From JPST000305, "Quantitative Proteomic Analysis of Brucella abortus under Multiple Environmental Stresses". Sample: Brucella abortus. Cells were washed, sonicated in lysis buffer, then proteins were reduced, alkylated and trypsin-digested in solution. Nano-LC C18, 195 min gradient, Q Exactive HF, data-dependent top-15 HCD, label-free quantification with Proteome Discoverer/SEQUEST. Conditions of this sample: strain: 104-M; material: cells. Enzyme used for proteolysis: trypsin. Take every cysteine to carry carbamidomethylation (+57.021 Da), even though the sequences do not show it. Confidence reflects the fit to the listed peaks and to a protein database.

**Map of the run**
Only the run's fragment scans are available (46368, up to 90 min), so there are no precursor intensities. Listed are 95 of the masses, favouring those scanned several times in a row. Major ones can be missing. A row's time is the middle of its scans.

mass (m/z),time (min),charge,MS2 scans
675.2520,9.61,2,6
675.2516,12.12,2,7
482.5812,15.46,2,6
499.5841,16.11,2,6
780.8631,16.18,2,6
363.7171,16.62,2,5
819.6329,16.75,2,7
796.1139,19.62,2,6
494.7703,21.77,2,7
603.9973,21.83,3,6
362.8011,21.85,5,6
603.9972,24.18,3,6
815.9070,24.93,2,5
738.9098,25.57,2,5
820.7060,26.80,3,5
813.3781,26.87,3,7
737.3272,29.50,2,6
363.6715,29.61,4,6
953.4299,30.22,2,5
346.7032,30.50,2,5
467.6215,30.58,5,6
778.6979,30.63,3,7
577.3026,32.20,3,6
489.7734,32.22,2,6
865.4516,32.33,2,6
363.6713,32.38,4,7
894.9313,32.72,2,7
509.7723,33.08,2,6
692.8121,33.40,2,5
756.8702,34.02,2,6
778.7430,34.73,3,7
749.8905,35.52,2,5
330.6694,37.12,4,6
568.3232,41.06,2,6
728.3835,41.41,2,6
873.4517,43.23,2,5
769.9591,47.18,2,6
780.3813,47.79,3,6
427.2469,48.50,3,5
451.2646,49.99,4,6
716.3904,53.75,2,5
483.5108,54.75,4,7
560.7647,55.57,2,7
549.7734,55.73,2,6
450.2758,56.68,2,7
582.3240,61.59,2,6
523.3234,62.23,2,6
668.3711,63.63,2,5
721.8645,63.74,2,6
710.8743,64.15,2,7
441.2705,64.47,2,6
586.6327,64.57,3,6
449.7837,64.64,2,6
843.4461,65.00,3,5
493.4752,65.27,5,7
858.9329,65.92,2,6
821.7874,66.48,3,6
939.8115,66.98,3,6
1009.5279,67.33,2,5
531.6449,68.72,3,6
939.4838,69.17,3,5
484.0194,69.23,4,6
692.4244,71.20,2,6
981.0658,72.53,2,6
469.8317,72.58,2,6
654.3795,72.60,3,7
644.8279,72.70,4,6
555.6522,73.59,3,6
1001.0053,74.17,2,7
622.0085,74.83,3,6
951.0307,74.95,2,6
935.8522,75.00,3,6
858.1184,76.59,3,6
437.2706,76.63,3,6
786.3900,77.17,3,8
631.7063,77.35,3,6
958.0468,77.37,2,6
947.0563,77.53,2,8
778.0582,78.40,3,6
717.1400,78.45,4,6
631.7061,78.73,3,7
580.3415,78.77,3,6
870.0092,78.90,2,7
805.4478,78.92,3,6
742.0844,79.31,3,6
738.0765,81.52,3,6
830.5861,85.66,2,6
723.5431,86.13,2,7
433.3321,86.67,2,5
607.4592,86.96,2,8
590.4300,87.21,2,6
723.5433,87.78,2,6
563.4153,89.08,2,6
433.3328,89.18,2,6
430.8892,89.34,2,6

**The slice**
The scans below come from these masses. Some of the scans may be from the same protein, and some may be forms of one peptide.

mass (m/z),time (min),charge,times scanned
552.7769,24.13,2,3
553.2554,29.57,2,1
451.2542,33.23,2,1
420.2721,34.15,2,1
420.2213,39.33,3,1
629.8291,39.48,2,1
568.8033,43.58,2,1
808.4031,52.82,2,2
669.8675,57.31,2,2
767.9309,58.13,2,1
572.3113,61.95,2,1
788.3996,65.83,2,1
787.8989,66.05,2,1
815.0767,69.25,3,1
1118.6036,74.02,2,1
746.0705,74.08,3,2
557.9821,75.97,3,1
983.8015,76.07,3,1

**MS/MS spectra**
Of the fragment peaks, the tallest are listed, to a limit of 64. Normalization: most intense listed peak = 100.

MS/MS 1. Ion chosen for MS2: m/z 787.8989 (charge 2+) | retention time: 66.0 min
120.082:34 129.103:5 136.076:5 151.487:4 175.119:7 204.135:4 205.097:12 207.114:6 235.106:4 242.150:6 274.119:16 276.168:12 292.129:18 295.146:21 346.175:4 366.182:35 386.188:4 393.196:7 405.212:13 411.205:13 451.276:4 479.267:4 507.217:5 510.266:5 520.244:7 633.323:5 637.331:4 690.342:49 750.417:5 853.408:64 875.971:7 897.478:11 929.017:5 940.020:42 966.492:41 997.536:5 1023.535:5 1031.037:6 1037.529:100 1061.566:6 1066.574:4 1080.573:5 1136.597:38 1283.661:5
Annotated peaks: 175.12 y1 +R; 276.17 y2 +T; 405.21 y3 +E; 633.32 y5 +ID; 690.34 y6 +G; 853.41 y7 +Y; 966.49 y8 +L; 1037.53 y9 +A; 1136.60 y10 +V; 1283.66 y11 +F; 205.10 b2 +FG; 292.13 b3 +S; 510.27 y9-H2O++; 274.12 b3-H2O; 207.11 int(SF-CO); 235.11 int(SF); 120.08 F immonium; 136.08 Y immonium
Peptide matches:
- FGSFVALYGIDETR (0.99)
Protein: Lysine--tRNA ligase (lysS, Q578R8)

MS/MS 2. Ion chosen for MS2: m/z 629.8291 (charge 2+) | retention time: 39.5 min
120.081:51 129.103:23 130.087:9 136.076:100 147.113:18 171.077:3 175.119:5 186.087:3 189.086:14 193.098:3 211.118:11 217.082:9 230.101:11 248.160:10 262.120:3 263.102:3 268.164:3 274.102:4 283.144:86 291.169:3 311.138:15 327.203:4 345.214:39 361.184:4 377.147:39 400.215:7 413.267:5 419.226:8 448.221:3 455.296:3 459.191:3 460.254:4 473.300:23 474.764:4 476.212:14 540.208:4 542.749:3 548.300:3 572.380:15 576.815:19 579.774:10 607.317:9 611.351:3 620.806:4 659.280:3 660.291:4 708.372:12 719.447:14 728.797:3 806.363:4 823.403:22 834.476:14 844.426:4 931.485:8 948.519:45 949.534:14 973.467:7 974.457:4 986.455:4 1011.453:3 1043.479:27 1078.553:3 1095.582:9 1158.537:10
Annotated peaks: 147.11 y1 +K; 248.16 y2 +T; 345.21 y3 +P; 473.30 y4 +K; 572.38 y5 +V; 719.45 y6 +F; 834.48 y7 +D; 948.52 y8 +N; 474.76 y8++; 1095.58 y9 +F; 548.30 y9++; 311.14 b2 +YF; 540.21 b4 +ND; 129.10 y1-H2O; 130.09 y1-NH3; 327.20 y3-H2O; 455.30 y4-H2O; 931.49 y8-NH3; 1078.55 y9-NH3; 283.14 a2; 262.12 int(FN); 263.10 int(DF); 377.15 int(FND); 476.21 int(NDFV); 120.08 F immonium; 136.08 Y immonium
Peptide matches:
- YFNDFVKPTK (0.99)
Protein: Lysine--tRNA ligase (lysS, Q578R8)

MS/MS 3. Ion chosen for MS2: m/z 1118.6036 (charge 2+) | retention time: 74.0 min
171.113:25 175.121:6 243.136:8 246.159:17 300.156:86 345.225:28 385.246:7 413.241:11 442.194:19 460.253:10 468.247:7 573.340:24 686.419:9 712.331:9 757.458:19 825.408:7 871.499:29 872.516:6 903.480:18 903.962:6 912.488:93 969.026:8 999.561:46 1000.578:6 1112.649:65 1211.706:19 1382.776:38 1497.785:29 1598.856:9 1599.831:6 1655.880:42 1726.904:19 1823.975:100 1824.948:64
Annotated peaks: 175.12 y1 +R; 246.16 y2 +A; 345.23 y3 +V; 460.25 y4 +D; 573.34 y5 +L; 686.42 y6 +I; 757.46 y7 +A; 871.50 y8 +N; 999.56 y9 +Q; 1112.65 y10 +I; 1211.71 y11 +V; 1382.78 y13 +GN; 1497.79 y14 +D; 1598.86 y15 +T; 1655.88 y16 +G; 1726.90 y17 +A; 1823.98 y18 +P; 912.49 y18++; 969.03 y19++ +L; 171.11 b2 +LG; 300.16 b3 +E; 413.24 b4 +L; 903.48 y18-H2O++; 903.96 y18-NH3++; 385.25 a4; 243.14 int(EL); 442.19 int(PAGTD)
Peptide matches:
- LGELPAGTDGNVIQNAILDVAR (0.99)
Protein: Lysine--tRNA ligase (lysS, Q578R8)

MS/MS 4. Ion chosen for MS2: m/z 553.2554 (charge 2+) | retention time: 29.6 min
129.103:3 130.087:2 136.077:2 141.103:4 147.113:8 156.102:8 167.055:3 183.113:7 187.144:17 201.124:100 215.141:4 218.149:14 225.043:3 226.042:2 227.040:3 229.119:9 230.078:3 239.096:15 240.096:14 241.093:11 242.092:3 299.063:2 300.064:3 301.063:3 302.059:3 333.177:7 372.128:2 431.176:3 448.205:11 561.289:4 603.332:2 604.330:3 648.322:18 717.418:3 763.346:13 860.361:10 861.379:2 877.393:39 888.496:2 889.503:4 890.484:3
Annotated peaks: 147.11 y1 +K; 218.15 y2 +A; 333.18 y3 +D; 448.21 y4 +D; 561.29 y5 +L; 648.32 y6 +S; 763.35 y7 +D; 877.39 y8 +N; 229.12 b2 +DI; 129.10 y1-H2O; 130.09 y1-NH3; 431.18 y4-NH3; 860.36 y8-NH3; 201.12 a2; 230.08 int(ND)
Peptide matches:
- DINDSLDDAK (0.99)
Protein: Dual-specificity RNA methyltransferase RlmN (rlmN, Q57FT9)

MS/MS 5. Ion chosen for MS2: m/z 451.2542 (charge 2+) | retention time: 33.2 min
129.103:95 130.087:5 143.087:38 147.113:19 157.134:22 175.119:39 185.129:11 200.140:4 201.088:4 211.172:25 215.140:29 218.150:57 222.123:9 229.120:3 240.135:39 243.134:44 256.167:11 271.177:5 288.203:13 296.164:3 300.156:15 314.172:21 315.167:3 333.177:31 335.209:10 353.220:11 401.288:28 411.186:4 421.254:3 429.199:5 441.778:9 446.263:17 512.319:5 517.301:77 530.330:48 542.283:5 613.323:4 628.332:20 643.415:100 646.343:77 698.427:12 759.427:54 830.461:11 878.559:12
Annotated peaks: 147.11 y1 +K; 218.15 y2 +A; 333.18 y3 +D; 446.26 y4 +L; 517.30 y5 +A; 646.34 y6 +E; 759.43 y7 +L; 830.46 y8 +A; 256.17 b3 +AAL; 129.10 y1-H2O; 130.09 y1-NH3; 200.14 y2-H2O; 315.17 y3-H2O; 628.33 y6-H2O; 296.16 int(ALE-H2O); 300.16 int(ALD); 314.17 int(ALE); 429.20 int(EALD)
Peptide matches:
- AALEALDAK (0.99)
Protein: Lysine--tRNA ligase (lysS, Q578R8)

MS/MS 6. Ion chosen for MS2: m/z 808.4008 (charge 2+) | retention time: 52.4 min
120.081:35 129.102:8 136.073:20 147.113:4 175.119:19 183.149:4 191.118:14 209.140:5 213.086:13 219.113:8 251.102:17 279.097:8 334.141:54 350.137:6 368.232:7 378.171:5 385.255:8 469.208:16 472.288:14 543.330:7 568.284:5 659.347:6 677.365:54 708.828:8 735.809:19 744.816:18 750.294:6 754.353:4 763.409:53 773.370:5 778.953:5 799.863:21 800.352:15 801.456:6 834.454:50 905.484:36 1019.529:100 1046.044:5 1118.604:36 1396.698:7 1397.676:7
Annotated peaks: 175.12 y1 +R; 385.26 y3 +PI; 472.29 y4 +S; 543.33 y5 +A; 763.41 y7 +GY; 834.45 y8 +A; 905.48 y9 +A; 1019.53 y10 +N; 1118.60 y11 +V; 1396.70 y13 +DY; 219.11 b2 +FA; 334.14 b3 +D; 368.23 y3-NH3; 191.12 a2; 251.10 int(DY-CO); 279.10 int(DY); 350.14 int(ADY); 120.08 F immonium
Peptide matches:
- FADYVNAAGYASPIR as its M+1 isotope (0.99)
Protein: Dual-specificity RNA methyltransferase RlmN (rlmN, Q57FT9)

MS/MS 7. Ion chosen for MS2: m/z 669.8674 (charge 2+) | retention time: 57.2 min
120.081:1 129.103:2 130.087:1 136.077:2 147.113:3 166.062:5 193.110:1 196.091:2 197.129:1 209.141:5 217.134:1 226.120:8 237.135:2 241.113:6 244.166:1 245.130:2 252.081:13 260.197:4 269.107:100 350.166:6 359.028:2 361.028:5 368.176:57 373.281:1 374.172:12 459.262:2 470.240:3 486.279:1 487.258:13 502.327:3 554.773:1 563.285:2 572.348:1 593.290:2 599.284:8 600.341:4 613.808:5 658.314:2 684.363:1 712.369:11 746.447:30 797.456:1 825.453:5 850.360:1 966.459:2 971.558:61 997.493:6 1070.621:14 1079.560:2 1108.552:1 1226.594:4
Annotated peaks: -
Peptide matches: not identified

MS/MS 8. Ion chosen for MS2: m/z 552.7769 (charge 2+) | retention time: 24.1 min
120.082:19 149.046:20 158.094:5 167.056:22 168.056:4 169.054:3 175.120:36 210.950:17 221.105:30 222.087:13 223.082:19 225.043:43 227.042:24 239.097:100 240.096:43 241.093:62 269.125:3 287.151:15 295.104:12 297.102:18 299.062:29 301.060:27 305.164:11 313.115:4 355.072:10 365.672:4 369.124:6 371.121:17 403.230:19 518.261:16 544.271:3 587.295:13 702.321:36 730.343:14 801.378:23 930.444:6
Annotated peaks: 175.12 y1 +R; 403.23 y3 +VE; 518.26 y4 +D; 730.34 y6 +PD; 365.67 y6++; 587.30 b5; 702.32 b6 +D; 158.09 y1-NH3; 287.15 b2-NH3; 120.08 F immonium
Peptide matches:
- FRAPDDVER (0.99)
Protein: Lysine--tRNA ligase (lysS, Q578R8)

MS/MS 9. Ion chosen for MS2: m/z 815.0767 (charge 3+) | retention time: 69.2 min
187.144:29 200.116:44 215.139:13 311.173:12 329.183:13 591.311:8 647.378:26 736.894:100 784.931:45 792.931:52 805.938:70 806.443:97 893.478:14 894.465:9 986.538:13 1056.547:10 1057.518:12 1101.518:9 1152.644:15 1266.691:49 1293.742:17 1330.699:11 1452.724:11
Annotated peaks: 893.48 y7; 1056.55 y8 +Y; 1266.69 y10 +PL; 1452.72 y12 +GE; 215.14 b2 +IT; 329.18 b3 +N; 311.17 b3-H2O; 187.14 a2
Peptide matches:
- ITNIVMMGMGEPLYNFEEVKK (0.90)
Protein: Dual-specificity RNA methyltransferase RlmN (rlmN, Q57FT9)

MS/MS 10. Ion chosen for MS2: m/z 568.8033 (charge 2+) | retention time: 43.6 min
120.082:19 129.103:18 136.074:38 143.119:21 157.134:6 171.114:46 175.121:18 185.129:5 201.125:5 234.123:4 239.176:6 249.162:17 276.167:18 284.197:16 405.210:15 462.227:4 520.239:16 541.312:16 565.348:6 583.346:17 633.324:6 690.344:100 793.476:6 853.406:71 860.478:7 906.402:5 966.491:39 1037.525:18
Against scan 1, the neutral mass is about 438.19 Da lighter. The peaks in common include scan 1's y1, y2, y3, y5, y6, y7, y8 and y9.
Annotated peaks: 175.12 y1 +R; 276.17 y2 +T; 405.21 y3 +E; 520.24 y4 +D; 633.32 y5 +I; 690.34 y6 +G; 853.41 y7 +Y; 966.49 y8 +L; 1037.53 y9 +A; 171.11 b2 +VA; 284.20 b3 +L; 143.12 a2; 157.13 int(AL-CO); 185.13 int(AL); 136.07 Y immonium
Peptide matches:
- VALYGIDETR (0.99)
Protein: Lysine--tRNA ligase (lysS, Q578R8)

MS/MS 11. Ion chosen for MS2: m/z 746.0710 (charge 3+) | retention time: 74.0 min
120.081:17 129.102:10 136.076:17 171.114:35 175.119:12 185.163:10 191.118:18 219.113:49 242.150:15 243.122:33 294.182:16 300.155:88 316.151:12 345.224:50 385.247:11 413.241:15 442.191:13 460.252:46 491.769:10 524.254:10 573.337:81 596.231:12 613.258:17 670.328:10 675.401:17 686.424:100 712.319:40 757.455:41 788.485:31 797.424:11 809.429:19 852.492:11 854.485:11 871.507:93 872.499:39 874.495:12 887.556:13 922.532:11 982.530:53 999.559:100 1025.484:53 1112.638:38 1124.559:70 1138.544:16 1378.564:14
Same neutral mass as scan 3, at another charge and at about the same time. Shared peaks include scan 3's y3, y4, y5, y6, y7, y8, y9 and y10.
Annotated peaks: 175.12 y1 +R; 345.22 y3 +VA; 460.25 y4 +D; 573.34 y5 +L; 686.42 y6 +I; 757.46 y7 +A; 871.51 y8 +N; 999.56 y9 +Q; 1112.64 y10 +I; 171.11 b2 +LG; 300.16 b3 +E; 413.24 b4 +L; 1025.48 b11; 1124.56 b12 +V; 854.49 y8-NH3; 982.53 y9-NH3; 491.77 y9-NH3++; 385.25 a4; 242.15 int(IQ); 442.19 int(PAGTD)
Peptide matches:
- LGELPAGTDGNVIQNAILDVAR (0.99)
Protein: Lysine--tRNA ligase (lysS, Q578R8)

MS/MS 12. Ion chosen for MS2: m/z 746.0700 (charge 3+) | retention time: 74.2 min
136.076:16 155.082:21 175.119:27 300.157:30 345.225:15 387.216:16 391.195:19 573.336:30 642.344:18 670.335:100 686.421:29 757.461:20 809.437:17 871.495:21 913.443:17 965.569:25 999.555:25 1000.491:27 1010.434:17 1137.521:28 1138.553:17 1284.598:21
The same precursor as scan 11 and at about the same time. Shared peaks include scan 11's b3, y1, y3, y5, y6, y7, y8 and y9.
Annotated peaks: 175.12 y1 +R; 345.23 y3 +VA; 573.34 y5 +LD; 686.42 y6 +I; 757.46 y7 +A; 871.50 y8 +N; 999.56 y9 +Q; 300.16 b3 +LGE
Peptide matches:
- LGELPAGTDGNVIQNAILDVAR (0.90)
Protein: Lysine--tRNA ligase (lysS, Q578R8)
Likely co-fragmented peptide: VMRPGEPPTMDSAEAMFHSLFFDSER (4+), giving 387.22 b3; 391.20 y3; 670.34 b6; 913.44 y7; 1284.60 y10

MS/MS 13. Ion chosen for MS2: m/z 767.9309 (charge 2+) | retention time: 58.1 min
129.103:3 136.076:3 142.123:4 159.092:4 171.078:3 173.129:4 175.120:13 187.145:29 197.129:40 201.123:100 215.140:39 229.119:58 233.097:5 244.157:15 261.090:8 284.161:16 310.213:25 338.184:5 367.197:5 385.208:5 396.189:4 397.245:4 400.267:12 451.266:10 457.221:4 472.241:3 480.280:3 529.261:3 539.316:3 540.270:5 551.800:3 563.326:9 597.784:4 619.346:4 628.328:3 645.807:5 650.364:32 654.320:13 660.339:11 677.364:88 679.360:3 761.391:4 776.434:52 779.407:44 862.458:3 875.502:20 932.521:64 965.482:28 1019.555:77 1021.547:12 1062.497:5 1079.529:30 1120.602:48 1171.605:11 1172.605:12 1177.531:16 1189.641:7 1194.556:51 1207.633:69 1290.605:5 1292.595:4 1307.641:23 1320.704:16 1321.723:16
Annotated peaks: 175.12 y1 +R; 338.18 y2 +Y; 451.27 y3 +I; 677.36 y5 +PE; 776.43 y6 +V; 875.50 y7 +V; 932.52 y8 +G; 1019.56 y9 +S; 1120.60 y10 +T; 1207.63 y11 +S; 215.14 b2 +IT; 660.34 y5-NH3; 551.80 y10-H2O++; 197.13 b2-H2O; 310.21 b3-H2O; 397.25 b4-H2O; 187.15 a2; 173.13 int(LS-CO); 201.12 int(LS); 136.08 Y immonium
Peptide matches:
- ITLSTSGVVPEIYR (0.99)
Protein: Dual-specificity RNA methyltransferase RlmN (rlmN, Q57FT9)
Likely co-fragmented peptide: DILDNWESYRPK (2+), giving 229.12 b2; 400.27 y3; 650.36 y5; 779.41 y6; 965.48 y7; 1079.53 y8; 1194.56 y9; 1292.60 b10; 1307.64 y10

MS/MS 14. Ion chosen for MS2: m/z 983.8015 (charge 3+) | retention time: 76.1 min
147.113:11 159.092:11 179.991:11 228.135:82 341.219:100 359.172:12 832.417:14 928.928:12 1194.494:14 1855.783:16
Annotated peaks: 147.11 y1 +K; 832.42 y6; 1194.49 y9 +CSD; 228.14 b2 +IN; 341.22 b3 +L; 359.17 int(PFN); 159.09 W immonium
Peptide matches:
- INLIPFNPWPGTNYQCSDWEQIEK (0.60)
Protein: Dual-specificity RNA methyltransferase RlmN (rlmN, Q57FT9), if the peptide is right

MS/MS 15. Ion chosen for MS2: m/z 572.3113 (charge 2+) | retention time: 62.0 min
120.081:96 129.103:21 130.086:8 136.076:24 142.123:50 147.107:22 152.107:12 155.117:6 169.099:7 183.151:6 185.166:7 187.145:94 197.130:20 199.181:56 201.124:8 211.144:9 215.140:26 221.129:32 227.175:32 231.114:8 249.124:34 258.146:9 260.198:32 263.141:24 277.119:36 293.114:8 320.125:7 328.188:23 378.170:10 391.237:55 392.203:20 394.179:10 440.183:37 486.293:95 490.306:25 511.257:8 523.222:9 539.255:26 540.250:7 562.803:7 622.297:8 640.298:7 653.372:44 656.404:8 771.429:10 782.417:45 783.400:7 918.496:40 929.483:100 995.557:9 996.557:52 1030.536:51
Annotated peaks: 260.20 y2 +LK; 391.24 y3 +M; 490.31 y4 +V; 653.37 y5 +Y; 782.42 y6 +E; 929.48 y7 +F; 1030.54 y8 +T; 215.14 b2 +IT; 129.10 y1-H2O; 130.09 y1-NH3; 197.13 b2-H2O; 187.15 a2; 221.13 int(TF-CO); 231.11 int(TF-H2O); 249.12 int(TF); 263.14 int(YV); 277.12 int(FE); 293.11 int(EY); 378.17 int(TFE); 394.18 int(YVM); 440.18 int(FEY); 523.22 int(EYVM); 539.26 int(FEYV); 120.08 F immonium; 136.08 Y immonium
Peptide matches:
- ITFEYVMLK (0.99)
Protein: Dual-specificity RNA methyltransferase RlmN (rlmN, Q57FT9)
Likely co-fragmented peptide: ILFDGIPLEK (2+), giving 227.18 b2; 486.29 y4; 656.40 y6; 771.43 y7; 918.50 y8

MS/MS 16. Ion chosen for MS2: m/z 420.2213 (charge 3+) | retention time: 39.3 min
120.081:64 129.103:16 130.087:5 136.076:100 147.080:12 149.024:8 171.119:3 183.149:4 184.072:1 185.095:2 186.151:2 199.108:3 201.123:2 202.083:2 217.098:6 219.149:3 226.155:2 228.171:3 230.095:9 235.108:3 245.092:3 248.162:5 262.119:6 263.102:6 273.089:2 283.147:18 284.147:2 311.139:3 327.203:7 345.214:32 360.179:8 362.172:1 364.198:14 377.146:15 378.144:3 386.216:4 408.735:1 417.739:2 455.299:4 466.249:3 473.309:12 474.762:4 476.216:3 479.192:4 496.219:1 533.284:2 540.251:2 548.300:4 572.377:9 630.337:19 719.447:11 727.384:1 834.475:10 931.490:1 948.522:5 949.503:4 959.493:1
The same neutral mass as scan 2, in a different charge state and at about the same time. The peaks in common include scan 2's y3, y4, y5, y6, y7, y8, y8++ and y9++.
Annotated peaks: 248.16 y2 +TK; 345.21 y3 +P; 473.31 y4 +K; 572.38 y5 +V; 719.45 y6 +F; 834.48 y7 +D; 417.74 y7++; 948.52 y8 +N; 474.76 y8++; 548.30 y9++ +F; 311.14 b2 +YF; 129.10 y1-H2O; 130.09 y1-NH3; 327.20 y3-H2O; 455.30 y4-H2O; 408.74 y7-H2O++; 931.49 y8-NH3; 466.25 y8-NH3++; 283.15 a2; 199.11 int(PT); 226.16 int(KP); 228.17 int(VK); 235.11 int(DF-CO); 262.12 int(FN); 263.10 int(DF); 362.17 int(DFV); 377.15 int(FND); 476.22 int(NDFV); 120.08 F immonium; 136.08 Y immonium
Peptide matches:
- YFNDFVKPTK (0.99)
Protein: Lysine--tRNA ligase (lysS, Q578R8)

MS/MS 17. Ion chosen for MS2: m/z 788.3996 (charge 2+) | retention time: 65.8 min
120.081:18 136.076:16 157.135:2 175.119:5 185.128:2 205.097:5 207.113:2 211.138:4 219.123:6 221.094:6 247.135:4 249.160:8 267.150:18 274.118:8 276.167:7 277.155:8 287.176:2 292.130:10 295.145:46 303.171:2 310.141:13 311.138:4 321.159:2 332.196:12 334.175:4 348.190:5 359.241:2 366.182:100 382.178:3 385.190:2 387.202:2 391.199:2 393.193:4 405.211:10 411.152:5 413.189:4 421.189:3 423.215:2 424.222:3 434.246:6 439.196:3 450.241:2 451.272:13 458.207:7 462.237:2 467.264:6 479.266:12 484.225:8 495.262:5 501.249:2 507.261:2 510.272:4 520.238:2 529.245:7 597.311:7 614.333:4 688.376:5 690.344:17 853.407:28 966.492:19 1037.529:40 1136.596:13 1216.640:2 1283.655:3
Annotated peaks: 175.12 y1 +R; 276.17 y2 +T; 405.21 y3 +E; 520.24 y4 +D; 690.34 y6 +GI; 853.41 y7 +Y; 966.49 y8 +L; 1037.53 y9 +A; 1136.60 y10 +V; 1283.66 y11 +F; 205.10 b2 +FG; 292.13 b3 +S; 439.20 b4 +F; 387.20 y3-H2O; 274.12 b3-H2O; 421.19 b4-H2O; 334.18 int(SFV); 348.19 int(ALY); 391.20 int(GSFV); 120.08 F immonium; 136.08 Y immonium
Peptide matches:
- FGSFVALYGIDETR as its M+1 isotope (0.99)
Protein: Lysine--tRNA ligase (lysS, Q578R8)

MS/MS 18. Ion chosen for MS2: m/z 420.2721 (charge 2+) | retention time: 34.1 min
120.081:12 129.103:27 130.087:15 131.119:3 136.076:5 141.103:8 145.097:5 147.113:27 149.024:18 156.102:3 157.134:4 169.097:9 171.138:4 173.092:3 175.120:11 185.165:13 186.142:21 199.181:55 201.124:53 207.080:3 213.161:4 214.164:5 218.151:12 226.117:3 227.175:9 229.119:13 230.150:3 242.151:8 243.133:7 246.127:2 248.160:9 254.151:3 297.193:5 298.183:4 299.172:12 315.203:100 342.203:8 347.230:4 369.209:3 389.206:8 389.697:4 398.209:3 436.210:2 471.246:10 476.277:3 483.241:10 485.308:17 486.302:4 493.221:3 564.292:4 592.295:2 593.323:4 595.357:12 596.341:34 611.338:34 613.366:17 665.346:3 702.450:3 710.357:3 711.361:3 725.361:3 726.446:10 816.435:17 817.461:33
Annotated peaks: 147.11 y1 +K; 218.15 y2 +A; 315.20 y3 +P; 485.31 y5 +GI; 613.37 y6 +Q; 726.45 y7 +L; 227.18 b2 +LL; 129.10 y1-H2O; 130.09 y1-NH3; 201.12 y2-NH3; 297.19 y3-H2O; 596.34 y6-NH3; 199.18 a2; 141.10 int(PA-CO); 169.10 int(PA); 242.15 int(LQ); 299.17 int(LQG)
Peptide matches:
- LLQGIPAK (0.99)
Protein: Dual-specificity RNA methyltransferase RlmN (rlmN, Q57FT9)

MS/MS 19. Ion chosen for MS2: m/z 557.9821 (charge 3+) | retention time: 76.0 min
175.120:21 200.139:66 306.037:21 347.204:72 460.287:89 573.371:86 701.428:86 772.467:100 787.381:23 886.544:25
Annotated peaks: 175.12 y1 +R; 347.20 y3 +TA; 460.29 y4 +L; 573.37 y5 +L; 701.43 y6 +Q; 772.47 y7 +A; 787.38 b7; 200.14 a2
Peptide matches:
- NLTSEEILAQLLTAR (0.99)
Protein: Dual-specificity RNA methyltransferase RlmN (rlmN, Q57FT9)

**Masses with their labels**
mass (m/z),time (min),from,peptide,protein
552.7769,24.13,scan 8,FRAPDDVER,lysS
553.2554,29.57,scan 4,DINDSLDDAK,rlmN
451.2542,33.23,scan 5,AALEALDAK,lysS
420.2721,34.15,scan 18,LLQGIPAK,rlmN
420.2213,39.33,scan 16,YFNDFVKPTK,lysS
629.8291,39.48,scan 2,YFNDFVKPTK,lysS
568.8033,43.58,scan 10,VALYGIDETR,lysS
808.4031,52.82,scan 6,FADYVNAAGYASPIR as its M+1 isotope,rlmN
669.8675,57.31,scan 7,no label,-
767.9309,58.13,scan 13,ITLSTSGVVPEIYR,rlmN
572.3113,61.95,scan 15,ITFEYVMLK,rlmN
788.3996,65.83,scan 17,FGSFVALYGIDETR as its M+1 isotope,lysS
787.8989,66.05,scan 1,FGSFVALYGIDETR,lysS
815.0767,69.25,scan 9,ITNIVMMGMGEPLYNFEEVKK,rlmN
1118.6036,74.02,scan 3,LGELPAGTDGNVIQNAILDVAR,lysS
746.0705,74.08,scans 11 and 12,LGELPAGTDGNVIQNAILDVAR,lysS
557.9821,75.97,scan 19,NLTSEEILAQLLTAR,rlmN
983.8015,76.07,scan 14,INLIPFNPWPGTNYQCSDWEQIEK (uncertain),"rlmN, if the peptide is right"

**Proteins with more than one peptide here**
- Scans 1, 2, 3, 5, 8, 10, 11, 12, 16 and 17: 6 peptides of Lysine--tRNA ligase (lysS, Q578R8). These scans cover residues 436-445, 447-486 and 526-539 of its 551 residues.
- Scans 4, 6, 9, 13, 15, 18 and 19: 7 peptides of Dual-specificity RNA methyltransferase RlmN (rlmN, Q57FT9). These scans cover residues 162-176, 200-220, 238-251, 303-321, 326-333 and 358-372 of its 411 residues. Scan 14 may belong here too.